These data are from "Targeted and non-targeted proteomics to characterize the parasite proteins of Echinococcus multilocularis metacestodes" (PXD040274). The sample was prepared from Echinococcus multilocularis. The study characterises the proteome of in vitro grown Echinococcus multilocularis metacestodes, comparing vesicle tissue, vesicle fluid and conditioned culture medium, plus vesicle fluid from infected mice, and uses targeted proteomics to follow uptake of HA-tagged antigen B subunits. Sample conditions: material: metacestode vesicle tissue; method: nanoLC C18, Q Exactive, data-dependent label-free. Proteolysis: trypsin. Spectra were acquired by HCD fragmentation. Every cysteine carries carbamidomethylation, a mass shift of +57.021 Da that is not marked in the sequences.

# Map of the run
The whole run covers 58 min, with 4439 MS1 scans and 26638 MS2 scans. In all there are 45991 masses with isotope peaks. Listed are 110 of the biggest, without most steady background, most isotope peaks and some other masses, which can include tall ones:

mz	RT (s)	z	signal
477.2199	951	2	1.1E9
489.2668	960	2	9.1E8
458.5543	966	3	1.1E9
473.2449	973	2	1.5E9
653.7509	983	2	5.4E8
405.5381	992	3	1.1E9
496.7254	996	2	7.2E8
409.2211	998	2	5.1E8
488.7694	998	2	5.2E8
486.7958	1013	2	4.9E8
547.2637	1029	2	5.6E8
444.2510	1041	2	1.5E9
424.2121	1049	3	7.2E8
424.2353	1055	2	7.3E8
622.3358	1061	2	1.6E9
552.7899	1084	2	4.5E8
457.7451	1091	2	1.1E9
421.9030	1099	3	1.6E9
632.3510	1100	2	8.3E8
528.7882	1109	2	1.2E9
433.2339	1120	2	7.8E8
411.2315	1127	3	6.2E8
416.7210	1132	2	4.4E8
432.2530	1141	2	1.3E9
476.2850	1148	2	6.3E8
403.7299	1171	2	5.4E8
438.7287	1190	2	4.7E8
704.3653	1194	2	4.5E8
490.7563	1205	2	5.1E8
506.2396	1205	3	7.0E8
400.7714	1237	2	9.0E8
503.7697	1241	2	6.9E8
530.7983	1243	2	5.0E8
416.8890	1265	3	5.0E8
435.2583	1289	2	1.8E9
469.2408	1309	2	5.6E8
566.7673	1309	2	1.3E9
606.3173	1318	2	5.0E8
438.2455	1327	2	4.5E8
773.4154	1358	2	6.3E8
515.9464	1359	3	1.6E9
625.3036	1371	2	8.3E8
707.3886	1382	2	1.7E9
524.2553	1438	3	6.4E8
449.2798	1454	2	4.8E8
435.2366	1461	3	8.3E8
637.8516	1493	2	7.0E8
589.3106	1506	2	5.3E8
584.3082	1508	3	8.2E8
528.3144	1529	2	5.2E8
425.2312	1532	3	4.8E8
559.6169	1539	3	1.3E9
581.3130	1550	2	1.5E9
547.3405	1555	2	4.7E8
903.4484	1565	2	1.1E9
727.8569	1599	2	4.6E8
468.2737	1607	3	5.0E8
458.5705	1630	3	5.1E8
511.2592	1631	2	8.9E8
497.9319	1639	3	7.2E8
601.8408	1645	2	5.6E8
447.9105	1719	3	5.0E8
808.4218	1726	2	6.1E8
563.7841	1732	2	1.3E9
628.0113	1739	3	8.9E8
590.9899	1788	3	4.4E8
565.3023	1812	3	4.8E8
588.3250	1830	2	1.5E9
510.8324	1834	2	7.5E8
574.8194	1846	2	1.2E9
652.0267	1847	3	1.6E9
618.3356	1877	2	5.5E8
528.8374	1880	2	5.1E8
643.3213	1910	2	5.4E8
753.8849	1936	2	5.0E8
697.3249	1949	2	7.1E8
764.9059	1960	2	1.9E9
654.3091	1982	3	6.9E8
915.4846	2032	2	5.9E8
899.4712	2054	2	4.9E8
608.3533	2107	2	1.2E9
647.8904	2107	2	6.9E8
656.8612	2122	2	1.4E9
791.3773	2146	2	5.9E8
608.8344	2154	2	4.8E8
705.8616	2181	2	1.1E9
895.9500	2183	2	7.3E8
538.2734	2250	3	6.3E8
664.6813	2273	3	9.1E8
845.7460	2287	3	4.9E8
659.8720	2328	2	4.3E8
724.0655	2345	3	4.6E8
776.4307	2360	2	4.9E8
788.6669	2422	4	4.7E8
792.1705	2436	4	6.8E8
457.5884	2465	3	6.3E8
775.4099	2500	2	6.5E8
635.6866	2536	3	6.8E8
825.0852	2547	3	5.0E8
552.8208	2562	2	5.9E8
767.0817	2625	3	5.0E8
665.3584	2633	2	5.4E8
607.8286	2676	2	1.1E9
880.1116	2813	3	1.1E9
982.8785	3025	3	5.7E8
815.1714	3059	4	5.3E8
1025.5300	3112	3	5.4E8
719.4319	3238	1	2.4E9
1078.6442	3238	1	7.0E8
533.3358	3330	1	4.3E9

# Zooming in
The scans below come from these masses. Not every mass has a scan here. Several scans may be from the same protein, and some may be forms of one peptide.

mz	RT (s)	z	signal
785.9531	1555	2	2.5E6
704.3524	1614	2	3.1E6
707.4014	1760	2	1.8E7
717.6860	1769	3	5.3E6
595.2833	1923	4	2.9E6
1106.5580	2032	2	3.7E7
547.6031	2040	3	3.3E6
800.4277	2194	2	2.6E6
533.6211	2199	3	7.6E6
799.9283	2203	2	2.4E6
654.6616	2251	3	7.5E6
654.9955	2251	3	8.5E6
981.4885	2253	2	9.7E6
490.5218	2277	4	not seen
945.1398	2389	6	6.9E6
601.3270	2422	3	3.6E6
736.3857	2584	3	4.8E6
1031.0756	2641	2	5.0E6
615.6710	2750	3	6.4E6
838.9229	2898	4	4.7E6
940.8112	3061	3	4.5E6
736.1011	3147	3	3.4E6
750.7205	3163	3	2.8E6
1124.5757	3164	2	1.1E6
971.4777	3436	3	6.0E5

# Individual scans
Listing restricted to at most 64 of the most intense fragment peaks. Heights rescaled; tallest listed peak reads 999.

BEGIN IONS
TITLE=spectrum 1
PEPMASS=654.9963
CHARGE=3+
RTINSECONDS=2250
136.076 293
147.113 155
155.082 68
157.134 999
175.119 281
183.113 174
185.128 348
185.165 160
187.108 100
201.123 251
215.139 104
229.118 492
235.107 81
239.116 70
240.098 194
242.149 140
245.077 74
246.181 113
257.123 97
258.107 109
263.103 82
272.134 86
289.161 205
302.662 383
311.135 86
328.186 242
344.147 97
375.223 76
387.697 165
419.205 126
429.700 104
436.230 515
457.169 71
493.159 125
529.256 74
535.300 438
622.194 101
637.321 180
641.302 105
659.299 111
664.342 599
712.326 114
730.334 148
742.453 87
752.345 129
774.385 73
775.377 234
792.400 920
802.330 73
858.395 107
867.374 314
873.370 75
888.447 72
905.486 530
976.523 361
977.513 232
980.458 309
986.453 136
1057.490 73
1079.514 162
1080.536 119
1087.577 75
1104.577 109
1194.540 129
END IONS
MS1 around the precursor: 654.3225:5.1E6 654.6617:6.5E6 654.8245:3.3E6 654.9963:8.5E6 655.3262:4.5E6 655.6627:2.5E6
Peptide candidates:
1. AIGSGSEGAQQALQEVFNR selected as M+1 (prob. 0.99)
Explained peaks: a2 = 157.134 | y1 = 175.119 | b2 = 185.128 | internal EV-28 = 201.123 | internal EV = 229.118 | internal QE-18 = 240.098 | b3 = 242.149 | internal QQ = 257.123 | internal QE = 258.107 | y2-17 = 272.134 | y2 = 289.161 | y6-18^2+ = 387.697 | y3-17 = 419.205 | y3 = 436.230 | y4 = 535.300 | b8 = 659.299 | y5 = 664.342 | b9-18 = 712.326 | b9 = 730.334 | y6-18 = 774.385 | y6-17 = 775.377 | y6 = 792.400 | b10 = 858.395 | y7 = 905.486 | y8 = 976.523 | b11 = 986.453 | b12 = 1057.490 | y9 = 1104.577

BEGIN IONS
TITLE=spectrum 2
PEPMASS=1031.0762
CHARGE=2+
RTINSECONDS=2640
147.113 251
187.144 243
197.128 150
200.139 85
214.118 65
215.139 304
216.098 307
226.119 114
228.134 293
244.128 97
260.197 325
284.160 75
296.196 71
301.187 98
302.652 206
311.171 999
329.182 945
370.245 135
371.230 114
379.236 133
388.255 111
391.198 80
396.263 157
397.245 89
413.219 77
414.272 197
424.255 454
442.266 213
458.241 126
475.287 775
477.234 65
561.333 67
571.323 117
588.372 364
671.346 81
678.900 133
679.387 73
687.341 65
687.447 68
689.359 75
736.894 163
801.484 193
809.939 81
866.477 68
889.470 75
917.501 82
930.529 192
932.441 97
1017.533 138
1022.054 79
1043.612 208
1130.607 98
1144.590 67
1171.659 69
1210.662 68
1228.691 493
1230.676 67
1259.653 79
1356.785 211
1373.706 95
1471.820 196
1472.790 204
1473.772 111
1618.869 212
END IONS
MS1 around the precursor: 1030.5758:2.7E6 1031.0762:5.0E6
Peptide candidates:
1. GGITIFDKGQLENVISQLK selected as M+1 (prob. 0.99)
Explained peaks: y1 = 147.113 | internal IT-28 = 187.144 | internal IT-18 = 197.128 | a3 = 200.139 | internal NV = 214.118 | internal IT = 215.139 | internal SQ = 216.098 | b3 = 228.134 | internal DK = 244.128 | y2 = 260.197 | a4 = 301.187 | b4-18 = 311.171 | b4 = 329.182 | y3-18 = 370.245 | y3-17 = 371.230 | y3 = 388.255 | internal FDK = 391.198 | a5 = 414.272 | b5-18 = 424.255 | b5 = 442.266 | y4 = 475.287 | internal TIFD = 477.234 | b6-18 = 571.323 | y5 = 588.372 | y12^2+ = 678.900 | y6 = 687.447 | b14^2+ = 736.894 | y7 = 801.484 | y14^2+ = 809.939 | y15^2+ = 866.477 | b9 = 889.470 | y8 = 930.529 | b10 = 1017.533 | prec-17^2+ = 1022.054 | y9 = 1043.612 | b11 = 1130.607 | y10 = 1171.659 | y11-18 = 1210.662 | y11 = 1228.691 | b12 = 1259.653 | y12 = 1356.785 | b13 = 1373.706 | y13 = 1471.820 | b14 = 1472.790 | y14 = 1618.869

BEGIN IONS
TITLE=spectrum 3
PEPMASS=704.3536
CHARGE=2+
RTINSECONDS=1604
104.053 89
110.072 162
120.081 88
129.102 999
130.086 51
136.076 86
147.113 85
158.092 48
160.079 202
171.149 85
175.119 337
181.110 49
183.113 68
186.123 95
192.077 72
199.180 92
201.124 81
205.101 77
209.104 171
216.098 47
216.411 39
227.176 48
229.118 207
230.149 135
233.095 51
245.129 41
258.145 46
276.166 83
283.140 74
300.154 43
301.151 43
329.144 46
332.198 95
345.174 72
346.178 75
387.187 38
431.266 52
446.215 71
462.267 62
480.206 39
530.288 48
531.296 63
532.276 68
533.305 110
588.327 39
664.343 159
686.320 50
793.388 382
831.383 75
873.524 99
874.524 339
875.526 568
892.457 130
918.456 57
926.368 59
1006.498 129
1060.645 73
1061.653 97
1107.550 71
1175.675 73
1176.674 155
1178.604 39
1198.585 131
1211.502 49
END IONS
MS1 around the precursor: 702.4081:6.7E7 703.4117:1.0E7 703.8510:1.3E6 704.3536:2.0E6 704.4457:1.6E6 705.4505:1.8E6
Peptide candidates:
1. LDATNVEMASVTR selected as M+1 (prob. 0.99)
Explained peaks: imm(M) = 104.053 | y1-17 = 158.092 | y1 = 175.119 | a2 = 201.124 | b2 = 229.118 | internal ASV = 258.145 | y2 = 276.166 | b3 = 300.154 | y4 = 462.267 | y5 = 533.305 | y6 = 664.343 | y7 = 793.388 | y8 = 892.457 | y9 = 1006.498 | y10 = 1107.550

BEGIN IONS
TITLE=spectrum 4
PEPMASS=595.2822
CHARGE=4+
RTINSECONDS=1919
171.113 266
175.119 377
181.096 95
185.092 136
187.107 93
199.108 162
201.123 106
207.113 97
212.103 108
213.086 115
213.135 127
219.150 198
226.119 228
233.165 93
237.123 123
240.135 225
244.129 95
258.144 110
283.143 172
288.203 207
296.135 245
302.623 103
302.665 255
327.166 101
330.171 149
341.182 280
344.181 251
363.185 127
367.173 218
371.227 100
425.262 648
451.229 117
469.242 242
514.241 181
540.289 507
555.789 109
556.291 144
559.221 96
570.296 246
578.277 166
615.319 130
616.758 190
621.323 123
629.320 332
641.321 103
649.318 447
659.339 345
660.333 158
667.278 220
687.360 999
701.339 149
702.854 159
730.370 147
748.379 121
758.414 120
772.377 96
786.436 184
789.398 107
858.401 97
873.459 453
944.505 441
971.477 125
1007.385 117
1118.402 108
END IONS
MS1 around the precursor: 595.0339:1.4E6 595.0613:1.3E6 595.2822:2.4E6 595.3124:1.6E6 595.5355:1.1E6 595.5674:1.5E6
Peptide candidates:
1. TPQTYCAAHTSDVASVFDHIR selected as M+2 (prob. 0.99)
Explained peaks: a2 = 171.113 | y1 = 175.119 | b2-18 = 181.096 | b2 = 199.108 | y3^2+ = 213.135 | internal VAS-18 = 240.135 | internal VAS = 258.144 | y2 = 288.203 | b3 = 327.166 | y5^2+ = 344.181 | y3 = 425.262 | y4 = 540.289 | b12^2+ = 667.278 | y5 = 687.360 | y7 = 873.459 | y8 = 944.505

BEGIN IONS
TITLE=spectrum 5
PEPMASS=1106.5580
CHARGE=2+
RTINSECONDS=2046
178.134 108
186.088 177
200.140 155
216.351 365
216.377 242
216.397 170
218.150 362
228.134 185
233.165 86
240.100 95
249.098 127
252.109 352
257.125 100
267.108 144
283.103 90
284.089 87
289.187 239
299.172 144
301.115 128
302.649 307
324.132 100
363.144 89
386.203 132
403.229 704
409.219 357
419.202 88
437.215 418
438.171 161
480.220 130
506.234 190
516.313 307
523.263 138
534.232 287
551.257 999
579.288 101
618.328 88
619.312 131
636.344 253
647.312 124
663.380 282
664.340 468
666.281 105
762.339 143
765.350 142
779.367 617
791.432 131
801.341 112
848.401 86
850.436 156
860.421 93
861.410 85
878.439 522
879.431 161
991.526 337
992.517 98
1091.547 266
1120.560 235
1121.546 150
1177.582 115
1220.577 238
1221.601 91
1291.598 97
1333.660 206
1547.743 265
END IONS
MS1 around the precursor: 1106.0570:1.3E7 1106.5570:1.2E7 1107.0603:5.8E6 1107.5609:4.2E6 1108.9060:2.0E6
Peptide candidates: unknown

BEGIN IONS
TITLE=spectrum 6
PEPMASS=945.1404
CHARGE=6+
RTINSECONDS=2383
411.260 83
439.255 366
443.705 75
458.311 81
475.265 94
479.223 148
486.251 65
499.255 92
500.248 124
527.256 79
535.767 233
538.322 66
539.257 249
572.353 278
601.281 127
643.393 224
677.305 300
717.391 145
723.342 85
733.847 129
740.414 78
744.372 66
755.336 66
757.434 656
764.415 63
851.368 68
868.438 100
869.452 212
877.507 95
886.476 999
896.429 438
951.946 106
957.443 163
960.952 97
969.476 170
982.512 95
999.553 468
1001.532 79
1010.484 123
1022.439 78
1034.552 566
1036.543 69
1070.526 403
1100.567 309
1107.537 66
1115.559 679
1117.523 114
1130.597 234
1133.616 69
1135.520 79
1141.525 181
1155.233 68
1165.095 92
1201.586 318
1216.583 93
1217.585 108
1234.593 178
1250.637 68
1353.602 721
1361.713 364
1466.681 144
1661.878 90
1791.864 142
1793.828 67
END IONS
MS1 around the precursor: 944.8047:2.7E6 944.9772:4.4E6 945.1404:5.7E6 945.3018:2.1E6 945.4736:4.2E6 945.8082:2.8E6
Peptide candidates: no peptide assigned

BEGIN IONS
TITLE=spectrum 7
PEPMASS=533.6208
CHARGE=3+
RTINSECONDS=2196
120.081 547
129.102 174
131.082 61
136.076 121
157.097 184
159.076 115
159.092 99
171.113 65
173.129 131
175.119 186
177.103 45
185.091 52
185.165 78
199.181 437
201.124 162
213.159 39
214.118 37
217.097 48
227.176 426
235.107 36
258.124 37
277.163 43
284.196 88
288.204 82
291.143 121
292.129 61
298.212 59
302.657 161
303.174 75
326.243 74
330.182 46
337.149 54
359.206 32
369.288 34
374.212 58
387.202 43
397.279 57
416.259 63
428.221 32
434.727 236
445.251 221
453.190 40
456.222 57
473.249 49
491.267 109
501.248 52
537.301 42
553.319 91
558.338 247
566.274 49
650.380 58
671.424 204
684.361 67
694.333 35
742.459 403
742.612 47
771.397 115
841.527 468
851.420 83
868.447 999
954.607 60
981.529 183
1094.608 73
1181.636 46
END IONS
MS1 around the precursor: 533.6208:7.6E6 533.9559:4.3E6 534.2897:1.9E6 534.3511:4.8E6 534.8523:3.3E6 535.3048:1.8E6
Peptide candidates:
1. VGGGFSLLPSMHLQR (prob. 0.99)
Explained peaks: imm(F) = 120.081 | a2 = 129.102 | b2 = 157.097 | y1 = 175.119 | b3 = 214.118 | y4^2+ = 277.163 | internal GFS = 292.129 | y2 = 303.174 | y3 = 416.259 | y7^2+ = 434.727 | internal PSMH = 453.190 | y8^2+ = 491.267 | y4 = 553.319 | internal PSMHL = 566.274 | y5 = 684.361 | internal PSMHLQ = 694.333 | y6 = 771.397 | y7-17 = 851.420 | y7 = 868.447 | y8 = 981.529 | y9 = 1094.608 | y10 = 1181.636
Likely co-fragmented peptide: ILVALLAAQR, charge 2, m/z 534.35; its peaks: b2 = 227.176 | b3 = 326.243 | y3 = 374.212 | b4 = 397.279 | y4 = 445.251 | y5 = 558.338 | y6 = 671.424 | y7 = 742.459 | y8 = 841.527 | y9 = 954.607

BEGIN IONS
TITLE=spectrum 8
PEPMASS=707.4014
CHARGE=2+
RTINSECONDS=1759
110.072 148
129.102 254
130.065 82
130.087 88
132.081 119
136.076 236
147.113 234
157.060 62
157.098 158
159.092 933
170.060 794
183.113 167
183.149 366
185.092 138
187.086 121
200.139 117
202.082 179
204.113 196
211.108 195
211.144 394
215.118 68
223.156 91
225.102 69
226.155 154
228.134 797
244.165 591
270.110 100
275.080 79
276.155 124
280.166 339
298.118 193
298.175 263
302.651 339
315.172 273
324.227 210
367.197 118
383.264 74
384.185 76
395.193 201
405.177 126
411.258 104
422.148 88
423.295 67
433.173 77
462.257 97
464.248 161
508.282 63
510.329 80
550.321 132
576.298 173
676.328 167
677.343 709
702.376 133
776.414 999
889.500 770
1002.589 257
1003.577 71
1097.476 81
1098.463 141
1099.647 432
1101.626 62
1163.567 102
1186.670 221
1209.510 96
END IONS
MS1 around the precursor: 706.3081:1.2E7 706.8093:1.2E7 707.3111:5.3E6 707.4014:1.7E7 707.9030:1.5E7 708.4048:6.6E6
Peptide candidates:
1. INSPLIVTNSVEK (prob. 0.99)
Explained peaks: y1-18 = 129.102 | y1-17 = 130.087 | y1 = 147.113 | internal SP-28 = 157.098 | internal PL-28 = 183.149 | internal SP = 185.092 | a2 = 200.139 | internal NS = 202.082 | b2-17 = 211.108 | internal PL = 211.144 | b2 = 228.134 | y2 = 276.155 | internal SPL-18 = 280.166 | internal SPL = 298.175 | internal PLI = 324.227 | b4-17 = 395.193 | internal SPLI = 411.258 | internal PLIV = 423.295 | y4 = 462.257 | b5-17 = 508.282 | y10^2+ = 550.321 | y5 = 576.298 | y6 = 677.343 | y7 = 776.414 | y8 = 889.500 | y9 = 1002.589 | y10 = 1099.647 | y11 = 1186.670

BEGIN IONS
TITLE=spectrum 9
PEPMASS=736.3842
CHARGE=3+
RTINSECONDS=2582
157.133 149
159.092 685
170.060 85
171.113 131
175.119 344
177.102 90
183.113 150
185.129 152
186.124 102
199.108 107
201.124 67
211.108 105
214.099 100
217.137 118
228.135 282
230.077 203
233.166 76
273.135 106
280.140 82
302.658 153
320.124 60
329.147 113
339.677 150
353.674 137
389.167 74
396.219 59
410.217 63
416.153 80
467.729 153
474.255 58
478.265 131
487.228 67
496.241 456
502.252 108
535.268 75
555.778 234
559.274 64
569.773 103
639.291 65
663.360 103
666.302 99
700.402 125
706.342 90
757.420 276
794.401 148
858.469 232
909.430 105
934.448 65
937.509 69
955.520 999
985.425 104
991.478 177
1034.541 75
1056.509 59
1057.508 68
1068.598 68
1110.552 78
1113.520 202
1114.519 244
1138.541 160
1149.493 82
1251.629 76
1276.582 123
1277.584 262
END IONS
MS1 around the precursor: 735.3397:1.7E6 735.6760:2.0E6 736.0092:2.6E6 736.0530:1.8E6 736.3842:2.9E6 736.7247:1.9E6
Peptide candidates:
1. HGGHIGFLDGFLPTGPSLLDR selected as M+1 (prob. 0.99)
Explained peaks: internal IG = 171.113 | y1 = 175.119 | internal SL-18 = 183.113 | internal PT = 199.108 | internal SL = 201.124 | b6^2+ = 280.140 | internal DGF = 320.124 | b7^2+ = 353.674 | b4 = 389.167 | b8^2+ = 410.217 | b9^2+ = 467.729 | a5 = 474.255 | y9^2+ = 478.265 | b10^2+ = 496.241 | b5 = 502.252 | b6 = 559.274 | b11^2+ = 569.773 | y6 = 700.402 | b7 = 706.342 | y7 = 757.420 | y8 = 858.469 | b9 = 934.448 | y9-18 = 937.509 | y9 = 955.520 | b10 = 991.478 | y10 = 1068.598 | a11 = 1110.552 | b11 = 1138.541 | b12 = 1251.629

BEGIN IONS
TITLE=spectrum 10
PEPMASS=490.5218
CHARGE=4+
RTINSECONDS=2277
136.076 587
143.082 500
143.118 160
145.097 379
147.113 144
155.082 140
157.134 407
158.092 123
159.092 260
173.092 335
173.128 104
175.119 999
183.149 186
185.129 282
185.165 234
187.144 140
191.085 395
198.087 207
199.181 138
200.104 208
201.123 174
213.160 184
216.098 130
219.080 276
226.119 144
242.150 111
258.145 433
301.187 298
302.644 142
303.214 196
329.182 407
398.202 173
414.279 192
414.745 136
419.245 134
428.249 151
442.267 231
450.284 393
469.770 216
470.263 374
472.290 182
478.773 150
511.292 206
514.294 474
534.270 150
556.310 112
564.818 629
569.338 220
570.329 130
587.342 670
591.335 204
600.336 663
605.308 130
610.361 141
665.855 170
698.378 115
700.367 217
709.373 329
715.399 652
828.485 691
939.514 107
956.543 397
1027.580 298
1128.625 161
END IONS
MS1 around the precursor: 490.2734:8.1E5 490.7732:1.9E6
Peptide candidates:
1. IASGLVSMATAQLQHFKR selected as M+1 (prob. 0.99)
Explained peaks: internal AT-28 = 145.097 | internal AT-18 = 155.082 | a2 = 157.134 | y1-17 = 158.092 | internal AT = 173.092 | y1 = 175.119 | b2 = 185.129 | internal LV-28 = 185.165 | internal SM-28 = 191.085 | internal ASG-18 = 198.087 | internal AQ = 200.104 | internal LV = 213.160 | internal ASG = 216.098 | internal SM = 219.080 | internal QL = 242.150 | internal SGL = 258.145 | a4 = 301.187 | y2 = 303.214 | b4 = 329.182 | y6^2+ = 414.745 | b5 = 442.267 | y3 = 450.284 | y7-17^2+ = 470.263 | y7^2+ = 478.773 | y8^2+ = 514.294 | y9-17^2+ = 556.310 | y9^2+ = 564.818 | y4 = 587.342 | y10-18^2+ = 591.335 | y10^2+ = 600.336 | b7-18 = 610.361 | y11^2+ = 665.855 | y5-17 = 698.378 | y12-18^2+ = 700.367 | y12^2+ = 709.373 | y5 = 715.399 | y6 = 828.485 | y7-17 = 939.514 | y7 = 956.543 | y8 = 1027.580 | y9 = 1128.625

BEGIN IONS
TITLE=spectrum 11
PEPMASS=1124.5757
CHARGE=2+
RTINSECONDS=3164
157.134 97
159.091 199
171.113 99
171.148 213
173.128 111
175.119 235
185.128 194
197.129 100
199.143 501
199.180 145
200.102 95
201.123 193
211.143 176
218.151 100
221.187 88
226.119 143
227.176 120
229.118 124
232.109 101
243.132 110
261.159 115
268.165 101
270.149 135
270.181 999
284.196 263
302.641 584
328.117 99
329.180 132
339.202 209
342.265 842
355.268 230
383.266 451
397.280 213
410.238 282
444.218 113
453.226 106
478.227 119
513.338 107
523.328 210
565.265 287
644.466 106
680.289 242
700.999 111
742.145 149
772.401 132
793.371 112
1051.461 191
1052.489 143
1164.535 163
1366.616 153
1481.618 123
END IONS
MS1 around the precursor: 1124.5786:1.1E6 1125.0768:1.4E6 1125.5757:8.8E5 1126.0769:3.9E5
Peptide candidates:
1. VVALISALDMALEELDSMEAK (prob. 0.99)
Explained peaks: a2 = 171.148 | b2 = 199.143 | y2-17 = 201.123 | y2 = 218.151 | b3 = 270.181 | internal VAL = 284.196 | y3-18 = 329.180 | a4 = 355.268 | b4 = 383.266 | internal VALI = 397.280 | y4 = 478.227 | y5 = 565.265 | y6 = 680.289 | y7 = 793.371 | y9 = 1051.461 | y10 = 1164.535 | y12 = 1366.616

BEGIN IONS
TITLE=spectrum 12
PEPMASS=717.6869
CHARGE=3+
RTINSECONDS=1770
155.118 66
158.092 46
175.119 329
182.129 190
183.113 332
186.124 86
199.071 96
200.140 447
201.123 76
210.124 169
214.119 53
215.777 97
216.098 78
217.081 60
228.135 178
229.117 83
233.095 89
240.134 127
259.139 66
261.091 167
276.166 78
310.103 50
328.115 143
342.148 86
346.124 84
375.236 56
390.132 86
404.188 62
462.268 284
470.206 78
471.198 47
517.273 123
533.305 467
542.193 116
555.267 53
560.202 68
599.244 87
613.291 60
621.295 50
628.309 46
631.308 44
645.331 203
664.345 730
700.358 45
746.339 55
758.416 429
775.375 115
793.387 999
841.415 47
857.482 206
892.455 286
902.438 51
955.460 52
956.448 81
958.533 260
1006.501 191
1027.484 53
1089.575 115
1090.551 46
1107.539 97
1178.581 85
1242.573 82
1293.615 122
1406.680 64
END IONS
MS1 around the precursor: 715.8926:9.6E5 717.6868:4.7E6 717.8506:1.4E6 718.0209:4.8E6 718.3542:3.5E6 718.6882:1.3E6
Peptide candidates:
1. QVMEEKLDATNVEMASVTR (prob. 0.99)
Explained peaks: y1-17 = 158.092 | y1 = 175.119 | internal VT-18 = 183.113 | internal NV-28 = 186.124 | a2 = 200.140 | internal VT = 201.123 | b2-18 = 210.124 | internal NV = 214.119 | internal TN = 216.098 | b2 = 228.135 | internal LD = 229.117 | internal ME-28 = 233.095 | y2-17 = 259.139 | internal ME = 261.091 | y2 = 276.166 | b3-17 = 342.148 | y3 = 375.236 | internal MEE = 390.132 | y4 = 462.268 | b4-18 = 470.206 | y5 = 533.305 | b5-18 = 599.244 | b11-18^2+ = 621.295 | y6 = 664.345 | y7-18 = 775.375 | y7 = 793.387 | b7-17 = 841.415 | y8 = 892.455 | b8-18 = 955.460 | b8-17 = 956.448 | y9 = 1006.501 | b9-17 = 1027.484 | y10 = 1107.539 | y11 = 1178.581 | b11-17 = 1242.573 | y12 = 1293.615 | y13 = 1406.680
Likely co-fragmented peptide: ESEMTVIQLNDR, charge 2, m/z 717.85; its peaks: b2 = 217.081 | b3 = 346.124 | y3 = 404.188 | y4 = 517.273 | y5 = 645.331 | y6 = 758.416 | y7 = 857.482 | y8 = 958.533 | y9 = 1089.575

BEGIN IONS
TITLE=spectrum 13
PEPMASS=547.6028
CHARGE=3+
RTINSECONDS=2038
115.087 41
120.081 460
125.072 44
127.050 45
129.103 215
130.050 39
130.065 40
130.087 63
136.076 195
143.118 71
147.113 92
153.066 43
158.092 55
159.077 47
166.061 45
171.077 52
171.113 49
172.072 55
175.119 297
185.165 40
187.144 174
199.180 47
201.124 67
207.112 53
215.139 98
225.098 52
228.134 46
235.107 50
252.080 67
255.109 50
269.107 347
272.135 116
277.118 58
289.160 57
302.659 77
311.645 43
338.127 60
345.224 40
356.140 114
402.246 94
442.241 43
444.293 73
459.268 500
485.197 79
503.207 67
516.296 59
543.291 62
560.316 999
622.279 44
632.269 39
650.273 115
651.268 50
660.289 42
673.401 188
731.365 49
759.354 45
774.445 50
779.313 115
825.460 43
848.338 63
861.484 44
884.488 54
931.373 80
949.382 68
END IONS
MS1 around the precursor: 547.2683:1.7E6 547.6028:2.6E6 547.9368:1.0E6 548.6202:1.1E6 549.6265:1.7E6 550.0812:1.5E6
Peptide candidates:
1. MHSFFESTITGLNR selected as M+1 (prob. 0.99)
Explained peaks: imm(F) = 120.081 | internal GL-28 = 143.118 | y1-17 = 158.092 | internal TG = 159.077 | internal GL = 171.113 | y1 = 175.119 | internal TI-28 = 187.144 | internal SF-28 = 207.112 | internal TI = 215.139 | internal HS = 225.098 | internal LN = 228.134 | internal SF = 235.107 | b2 = 269.107 | y2-17 = 272.135 | internal FE = 277.118 | y2 = 289.160 | b3-18 = 338.127 | b3 = 356.140 | y3 = 402.246 | y4-17 = 442.241 | y4 = 459.268 | b4-18 = 485.197 | b4 = 503.207 | y5-17 = 543.291 | y5 = 560.316 | a5 = 622.279 | b5-18 = 632.269 | b5 = 650.273 | y6 = 673.401 | y7 = 774.445 | b6 = 779.313 | b7-18 = 848.338 | y8 = 861.484 | b8-18 = 949.382

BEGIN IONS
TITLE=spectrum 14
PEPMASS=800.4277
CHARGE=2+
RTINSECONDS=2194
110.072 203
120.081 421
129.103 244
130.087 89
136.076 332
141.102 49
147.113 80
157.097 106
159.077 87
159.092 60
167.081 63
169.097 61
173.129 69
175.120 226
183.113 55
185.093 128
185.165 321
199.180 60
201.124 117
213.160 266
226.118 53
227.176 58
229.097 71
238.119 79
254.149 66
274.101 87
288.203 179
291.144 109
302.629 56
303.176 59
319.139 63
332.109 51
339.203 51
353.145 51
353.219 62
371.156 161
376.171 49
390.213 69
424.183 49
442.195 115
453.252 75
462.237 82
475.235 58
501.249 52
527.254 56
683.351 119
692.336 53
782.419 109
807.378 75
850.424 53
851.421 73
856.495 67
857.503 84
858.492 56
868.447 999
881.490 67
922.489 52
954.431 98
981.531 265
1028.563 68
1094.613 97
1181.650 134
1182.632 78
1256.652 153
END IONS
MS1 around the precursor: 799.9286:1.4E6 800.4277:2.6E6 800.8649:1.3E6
Peptide candidates:
1. VGGGFSLLPSMHLQR selected as M+1 (prob. 0.99)
Explained peaks: imm(H) = 110.072 | imm(F) = 120.081 | a2 = 129.103 | b2 = 157.097 | y1 = 175.120 | y2 = 303.176 | internal GGGF = 319.139 | y7-17 = 851.421 | y7 = 868.447 | y8 = 981.531 | y9 = 1094.613 | y10 = 1181.650

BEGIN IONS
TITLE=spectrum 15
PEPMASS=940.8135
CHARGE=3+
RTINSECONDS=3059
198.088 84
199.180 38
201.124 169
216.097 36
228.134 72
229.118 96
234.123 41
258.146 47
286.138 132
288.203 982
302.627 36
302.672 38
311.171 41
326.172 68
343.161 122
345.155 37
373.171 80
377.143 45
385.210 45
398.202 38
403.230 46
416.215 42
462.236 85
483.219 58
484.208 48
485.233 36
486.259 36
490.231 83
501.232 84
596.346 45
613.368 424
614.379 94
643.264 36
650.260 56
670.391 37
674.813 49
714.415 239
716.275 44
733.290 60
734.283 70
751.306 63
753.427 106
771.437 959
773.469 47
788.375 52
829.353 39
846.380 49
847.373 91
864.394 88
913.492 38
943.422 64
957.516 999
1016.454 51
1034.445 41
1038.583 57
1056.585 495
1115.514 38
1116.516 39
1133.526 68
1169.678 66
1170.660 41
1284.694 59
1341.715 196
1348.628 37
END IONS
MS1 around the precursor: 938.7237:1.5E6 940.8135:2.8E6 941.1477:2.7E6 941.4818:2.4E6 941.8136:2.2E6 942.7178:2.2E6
Peptide candidates:
1. LDNFCTLSTVQSIGDIVWGTPLDLR (prob. 0.75)
Explained peaks: internal QS-18 = 198.088 | a2 = 201.124 | internal QS = 216.097 | internal VQ = 228.134 | b2 = 229.118 | internal SIG = 258.146 | internal IGD = 286.138 | y2 = 288.203 | internal PLD = 326.172 | b3 = 343.161 | internal WGT = 345.155 | internal SIGD = 373.171 | internal DNF = 377.143 | internal GDIV = 385.210 | y3 = 403.230 | internal STVQ = 416.215 | a4 = 462.236 | b4 = 490.231 | y5-17 = 596.346 | y5 = 613.368 | b5 = 650.260 | y6 = 714.415 | b6-18 = 733.290 | b6-17 = 734.283 | b6 = 751.306 | y7-18 = 753.427 | y7 = 771.437 | b7-18 = 846.380 | b7-17 = 847.373 | b7 = 864.394 | y8 = 957.516 | y9-18 = 1038.583 | y9 = 1056.585 | b10-18 = 1133.526 | y10 = 1169.678 | y11 = 1284.694 | y12 = 1341.715 | b12-18 = 1348.628

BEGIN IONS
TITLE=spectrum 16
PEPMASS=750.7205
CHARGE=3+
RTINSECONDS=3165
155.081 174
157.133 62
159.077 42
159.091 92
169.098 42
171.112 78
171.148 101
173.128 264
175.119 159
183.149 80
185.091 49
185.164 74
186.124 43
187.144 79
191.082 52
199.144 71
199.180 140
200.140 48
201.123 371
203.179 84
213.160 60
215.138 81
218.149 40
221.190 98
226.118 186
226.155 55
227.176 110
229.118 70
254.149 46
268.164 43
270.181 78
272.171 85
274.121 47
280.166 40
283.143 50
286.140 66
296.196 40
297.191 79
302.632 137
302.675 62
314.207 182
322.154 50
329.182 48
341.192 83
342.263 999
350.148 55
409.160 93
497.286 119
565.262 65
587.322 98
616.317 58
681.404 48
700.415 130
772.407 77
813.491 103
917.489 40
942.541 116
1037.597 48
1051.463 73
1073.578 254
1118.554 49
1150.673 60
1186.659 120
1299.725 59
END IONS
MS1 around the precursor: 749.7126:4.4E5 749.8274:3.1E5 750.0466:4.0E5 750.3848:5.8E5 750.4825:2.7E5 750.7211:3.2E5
Peptide candidates:
1. VVALISALDMALEELDSMEAK selected as M+2 (prob. 0.65)
Explained peaks: a2 = 171.148 | b2 = 199.144 | y2-18 = 200.140 | y2-17 = 201.123 | y2 = 218.149 | b3 = 270.181 | y3-18 = 329.182 | y5 = 565.262 | y9 = 1051.463

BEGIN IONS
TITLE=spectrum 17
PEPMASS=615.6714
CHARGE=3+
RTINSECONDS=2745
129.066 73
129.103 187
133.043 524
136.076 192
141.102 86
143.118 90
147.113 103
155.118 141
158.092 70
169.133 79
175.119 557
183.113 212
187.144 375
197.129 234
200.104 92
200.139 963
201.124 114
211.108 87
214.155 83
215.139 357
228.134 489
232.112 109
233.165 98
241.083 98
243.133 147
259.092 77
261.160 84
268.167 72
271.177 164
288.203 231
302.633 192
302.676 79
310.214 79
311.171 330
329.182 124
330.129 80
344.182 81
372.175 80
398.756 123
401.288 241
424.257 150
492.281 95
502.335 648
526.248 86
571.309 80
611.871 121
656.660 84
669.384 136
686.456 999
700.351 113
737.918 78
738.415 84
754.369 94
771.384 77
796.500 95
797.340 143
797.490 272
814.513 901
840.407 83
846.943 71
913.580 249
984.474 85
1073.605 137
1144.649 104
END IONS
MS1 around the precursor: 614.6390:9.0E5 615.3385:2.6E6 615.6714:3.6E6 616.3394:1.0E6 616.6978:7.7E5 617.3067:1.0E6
Peptide candidates:
1. NLTLEEACVQALTILR selected as M+1 (prob. 0.99)
Explained peaks: imm(C(cam)) = 133.043 | y1-17 = 158.092 | y1 = 175.119 | internal LT-28 = 187.144 | internal LT-18 = 197.129 | internal QA = 200.104 | a2 = 200.139 | b2-17 = 211.108 | internal LT = 215.139 | b2 = 228.134 | internal EE-18 = 241.083 | internal LE = 243.133 | internal EE = 259.092 | y2-17 = 271.177 | y2 = 288.203 | b3-18 = 311.171 | b3 = 329.182 | internal EEA = 330.129 | internal TLE = 344.182 | internal LEE = 372.175 | y7-18^2+ = 398.756 | y3 = 401.288 | b4-18 = 424.257 | y4 = 502.335 | b5 = 571.309 | y6 = 686.456 | b6 = 700.351 | b7-17 = 754.369 | b7 = 771.384 | y7-18 = 796.500 | y7-17 = 797.490 | y7 = 814.513 | y8 = 913.580 | y9 = 1073.605 | y10 = 1144.649

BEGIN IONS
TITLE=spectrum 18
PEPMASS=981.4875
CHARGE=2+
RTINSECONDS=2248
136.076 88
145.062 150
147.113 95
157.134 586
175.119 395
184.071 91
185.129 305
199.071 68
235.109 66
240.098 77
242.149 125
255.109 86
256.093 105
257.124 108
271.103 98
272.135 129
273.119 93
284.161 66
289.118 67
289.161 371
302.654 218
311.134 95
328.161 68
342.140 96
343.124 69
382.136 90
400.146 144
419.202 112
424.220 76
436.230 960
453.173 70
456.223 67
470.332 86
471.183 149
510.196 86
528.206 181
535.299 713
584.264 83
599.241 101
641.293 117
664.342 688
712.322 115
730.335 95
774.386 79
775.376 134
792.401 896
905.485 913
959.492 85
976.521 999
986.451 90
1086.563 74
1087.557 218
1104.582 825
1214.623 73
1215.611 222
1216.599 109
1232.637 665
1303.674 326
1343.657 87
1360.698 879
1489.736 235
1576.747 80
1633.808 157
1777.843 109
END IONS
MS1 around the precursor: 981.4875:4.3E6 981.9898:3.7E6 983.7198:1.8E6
Peptide candidates:
1. AIGSGSEGAQQALQEVFNR (prob. 0.99)
Explained peaks: internal GS = 145.062 | a2 = 157.134 | y1 = 175.119 | b2 = 185.129 | b3 = 242.149 | internal QQ = 257.124 | y2-17 = 272.135 | y2 = 289.161 | internal AQQ = 328.161 | y3-17 = 419.202 | y3 = 436.230 | y4 = 535.299 | b7-18 = 584.264 | b8-18 = 641.293 | y5 = 664.342 | b9-18 = 712.322 | b9 = 730.335 | y6-18 = 774.386 | y6-17 = 775.376 | y6 = 792.401 | y7 = 905.485 | y8-17 = 959.492 | y8 = 976.521 | b11 = 986.451 | y9-18 = 1086.563 | y9-17 = 1087.557 | y9 = 1104.582 | y10-18 = 1214.623 | y10-17 = 1215.611 | y10 = 1232.637 | y11 = 1303.674 | y12-17 = 1343.657 | y12 = 1360.698 | y13 = 1489.736 | y15 = 1633.808 | y17 = 1777.843

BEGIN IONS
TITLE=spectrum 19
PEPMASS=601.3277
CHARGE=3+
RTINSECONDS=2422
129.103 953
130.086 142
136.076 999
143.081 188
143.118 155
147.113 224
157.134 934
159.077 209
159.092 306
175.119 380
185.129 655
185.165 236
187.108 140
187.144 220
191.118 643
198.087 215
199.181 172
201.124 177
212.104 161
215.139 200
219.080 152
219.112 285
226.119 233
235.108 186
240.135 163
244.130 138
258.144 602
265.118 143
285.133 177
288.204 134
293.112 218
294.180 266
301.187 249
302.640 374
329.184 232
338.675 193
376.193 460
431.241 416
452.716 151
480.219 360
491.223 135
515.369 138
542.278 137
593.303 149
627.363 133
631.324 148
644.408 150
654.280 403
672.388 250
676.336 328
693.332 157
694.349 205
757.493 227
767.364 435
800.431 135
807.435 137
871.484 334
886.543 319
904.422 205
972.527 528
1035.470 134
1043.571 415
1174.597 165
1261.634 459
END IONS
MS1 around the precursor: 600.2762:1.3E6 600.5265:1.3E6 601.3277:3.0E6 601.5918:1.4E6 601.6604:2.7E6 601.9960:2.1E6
Peptide candidates:
1. IASGLVSMATAQLQHFK (prob. 0.99)
Explained peaks: y1-18 = 129.103 | y1-17 = 130.086 | y1 = 147.113 | a2 = 157.134 | b2 = 185.129 | internal ATA-18 = 226.119 | internal SGL-18 = 240.135 | internal ATA = 244.130 | internal SGL = 258.144 | y2 = 294.180 | a4 = 301.187 | b4 = 329.184 | y3 = 431.241 | y4-17 = 542.278 | y11^2+ = 631.324 | y5 = 672.388 | y6 = 800.431 | y7 = 871.484 | y8 = 972.527 | y9 = 1043.571 | y10 = 1174.597 | y11 = 1261.634

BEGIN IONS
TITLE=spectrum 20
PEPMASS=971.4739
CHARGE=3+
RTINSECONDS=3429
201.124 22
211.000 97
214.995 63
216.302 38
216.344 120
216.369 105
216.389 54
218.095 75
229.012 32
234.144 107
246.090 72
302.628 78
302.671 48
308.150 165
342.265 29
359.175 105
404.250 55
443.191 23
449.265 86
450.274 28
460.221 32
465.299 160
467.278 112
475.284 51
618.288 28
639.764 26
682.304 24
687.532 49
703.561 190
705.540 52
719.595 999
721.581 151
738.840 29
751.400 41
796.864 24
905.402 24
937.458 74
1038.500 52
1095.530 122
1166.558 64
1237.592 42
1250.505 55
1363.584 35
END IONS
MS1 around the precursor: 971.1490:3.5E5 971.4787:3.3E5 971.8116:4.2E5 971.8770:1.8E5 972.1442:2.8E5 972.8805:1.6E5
Peptide candidates: no reliable match

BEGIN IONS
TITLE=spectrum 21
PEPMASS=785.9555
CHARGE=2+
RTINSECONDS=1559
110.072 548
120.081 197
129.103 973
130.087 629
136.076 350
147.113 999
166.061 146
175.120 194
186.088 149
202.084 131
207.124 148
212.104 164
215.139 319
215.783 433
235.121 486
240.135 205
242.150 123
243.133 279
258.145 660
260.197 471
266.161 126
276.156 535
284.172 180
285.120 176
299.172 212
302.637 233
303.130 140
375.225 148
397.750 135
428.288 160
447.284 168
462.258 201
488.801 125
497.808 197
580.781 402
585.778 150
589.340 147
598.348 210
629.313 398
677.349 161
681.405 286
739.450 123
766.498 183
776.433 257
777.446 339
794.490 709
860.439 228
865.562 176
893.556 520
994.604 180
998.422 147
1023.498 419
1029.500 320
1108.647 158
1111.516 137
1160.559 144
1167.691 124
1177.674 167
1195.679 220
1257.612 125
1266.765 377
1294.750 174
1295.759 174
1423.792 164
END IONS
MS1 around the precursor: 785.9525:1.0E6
Peptide candidates:
1. RINSPLIVTNSVEK selected as M+1 (prob. 0.99)
Explained peaks: y1-18 = 129.103 | y1-17 = 130.087 | y1 = 147.113 | internal NS = 202.084 | y2-18 = 258.145 | y2 = 276.156 | internal TNS-18 = 285.120 | internal TNS = 303.130 | y3 = 375.225 | b7^2+ = 397.750 | b8^2+ = 447.284 | y4 = 462.258 | b9-18^2+ = 488.801 | b9^2+ = 497.808 | b11-18^2+ = 589.340 | b11^2+ = 598.348 | y6 = 677.349 | b6 = 681.405 | a7 = 766.498 | b7 = 794.490 | a8 = 865.562 | b8 = 893.556 | b9 = 994.604 | b10 = 1108.647 | a11 = 1167.691 | b11-18 = 1177.674 | b11 = 1195.679 | b12 = 1294.750 | b12 M+1 = 1295.759 | b13 = 1423.792

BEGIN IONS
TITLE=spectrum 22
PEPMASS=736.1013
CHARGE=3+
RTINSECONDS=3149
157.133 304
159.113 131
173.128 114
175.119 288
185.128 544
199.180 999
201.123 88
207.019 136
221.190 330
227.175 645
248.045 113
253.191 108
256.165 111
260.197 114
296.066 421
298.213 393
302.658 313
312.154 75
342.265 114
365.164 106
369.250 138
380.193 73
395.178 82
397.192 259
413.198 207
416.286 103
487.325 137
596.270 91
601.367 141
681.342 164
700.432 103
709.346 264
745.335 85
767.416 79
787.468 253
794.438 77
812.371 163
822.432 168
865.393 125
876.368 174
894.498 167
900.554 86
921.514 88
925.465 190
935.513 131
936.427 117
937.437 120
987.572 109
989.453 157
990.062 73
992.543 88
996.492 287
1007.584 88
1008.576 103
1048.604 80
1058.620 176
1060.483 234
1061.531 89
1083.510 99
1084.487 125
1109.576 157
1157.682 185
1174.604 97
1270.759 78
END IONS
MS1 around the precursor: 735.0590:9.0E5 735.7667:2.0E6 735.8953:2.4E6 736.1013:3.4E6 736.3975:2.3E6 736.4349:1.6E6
Peptide candidates:
1. LLLDTLEHIVASLSVNAGVLK selected as M+1 (prob. 0.99)
Explained peaks: a2 = 199.180 | b2 = 227.175 | y2 = 260.197 | internal LEH = 380.193 | y4 = 416.286 | y5 = 487.325 | y6 = 601.367 | y7 = 700.432 | y8 = 787.468 | y9 = 900.554 | b8 = 935.513 | y10 = 987.572 | y19^2+ = 990.062 | b9 = 1048.604 | y11 = 1058.620 | y12 = 1157.682 | y13 = 1270.759

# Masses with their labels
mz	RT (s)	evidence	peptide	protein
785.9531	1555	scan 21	RINSPLIVTNSVEK selected as M+1	Proteasome subunit alpha type (A0A068XYI5)
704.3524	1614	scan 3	LDATNVEMASVTR selected as M+1	Proteasome subunit alpha type (A0A068XYI5)
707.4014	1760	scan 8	INSPLIVTNSVEK	Proteasome subunit alpha type (A0A068XYI5)
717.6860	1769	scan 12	QVMEEKLDATNVEMASVTR	Proteasome subunit alpha type (A0A068XYI5)
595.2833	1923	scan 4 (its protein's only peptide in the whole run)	TPQTYCAAHTSDVASVFDHIR selected as M+2	Alpha (A0A068XZG5) (rests on one peptide)
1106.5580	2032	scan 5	unassigned	-
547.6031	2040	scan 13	MHSFFESTITGLNR selected as M+1	SH3 domain GRB2 endophilin B2 (A0A068Y4T0)
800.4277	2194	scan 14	VGGGFSLLPSMHLQR selected as M+1	SH3 domain GRB2 endophilin B2 (A0A068Y4T0)
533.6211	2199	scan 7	VGGGFSLLPSMHLQR	SH3 domain GRB2 endophilin B2 (A0A068Y4T0)
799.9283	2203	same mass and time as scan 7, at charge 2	VGGGFSLLPSMHLQR	SH3 domain GRB2 endophilin B2 (A0A068Y4T0)
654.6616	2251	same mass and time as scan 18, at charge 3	AIGSGSEGAQQALQEVFNR	Proteasome subunit alpha type (A0A068XYI5)
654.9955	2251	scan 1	AIGSGSEGAQQALQEVFNR selected as M+1	Proteasome subunit alpha type (A0A068XYI5)
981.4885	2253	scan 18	AIGSGSEGAQQALQEVFNR	Proteasome subunit alpha type (A0A068XYI5)
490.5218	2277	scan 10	IASGLVSMATAQLQHFKR selected as M+1	SH3 domain GRB2 endophilin B2 (A0A068Y4T0)
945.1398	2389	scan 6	unassigned	-
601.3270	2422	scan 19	IASGLVSMATAQLQHFK	SH3 domain GRB2 endophilin B2 (A0A068Y4T0)
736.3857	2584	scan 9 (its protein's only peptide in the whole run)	HGGHIGFLDGFLPTGPSLLDR selected as M+1	Alpha (A0A068XZG5) (rests on one peptide)
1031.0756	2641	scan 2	GGITIFDKGQLENVISQLK selected as M+1	Proteasome subunit alpha type (A0A068XYI5)
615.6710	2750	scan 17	NLTLEEACVQALTILR selected as M+1	Proteasome subunit alpha type (A0A068XYI5)
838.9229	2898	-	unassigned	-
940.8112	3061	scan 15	LDNFCTLSTVQSIGDIVWGTPLDLR (uncertain)	-
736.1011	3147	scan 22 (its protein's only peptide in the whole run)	LLLDTLEHIVASLSVNAGVLK selected as M+1	Exocyst complex component 1 (A0A068YKI3) (rests on one peptide)
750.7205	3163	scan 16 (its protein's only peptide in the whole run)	VVALISALDMALEELDSMEAK selected as M+2 (uncertain)	Exocyst complex component 1 (A0A068YKI3), if the peptide is right (rests on one peptide)
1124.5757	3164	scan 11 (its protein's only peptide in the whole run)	VVALISALDMALEELDSMEAK	Exocyst complex component 1 (A0A068YKI3) (rests on one peptide)
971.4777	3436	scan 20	unassigned	-

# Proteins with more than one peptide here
- Scans 1, 2, 3, 8, 12, 17, 18 and 21: 7 peptides of Proteasome subunit alpha type (EmuJ_001182700, A0A068XYI5). These scans cover residues 53-66 and 148-220 of its 223 residues.
- Scans 4 and 9: 2 peptides of Alpha (EmuJ_000295900, A0A068XZG5). These scans cover residues 163-183 and 354-374 of its 425 residues.
- Scans 7, 10, 13, 14 and 19: 4 peptides of SH3 domain GRB2 endophilin B2 (EmuJ_000452600, A0A068Y4T0). These scans cover residues 31-44, 102-116 and 238-255 of its 302 residues.
- Scans 11 and 22: 2 peptides of Exocyst complex component 1 (EmuJ_001048900, A0A068YKI3). These scans cover residues 168-188 and 222-242 of its 837 residues. Scan 16 may belong here too.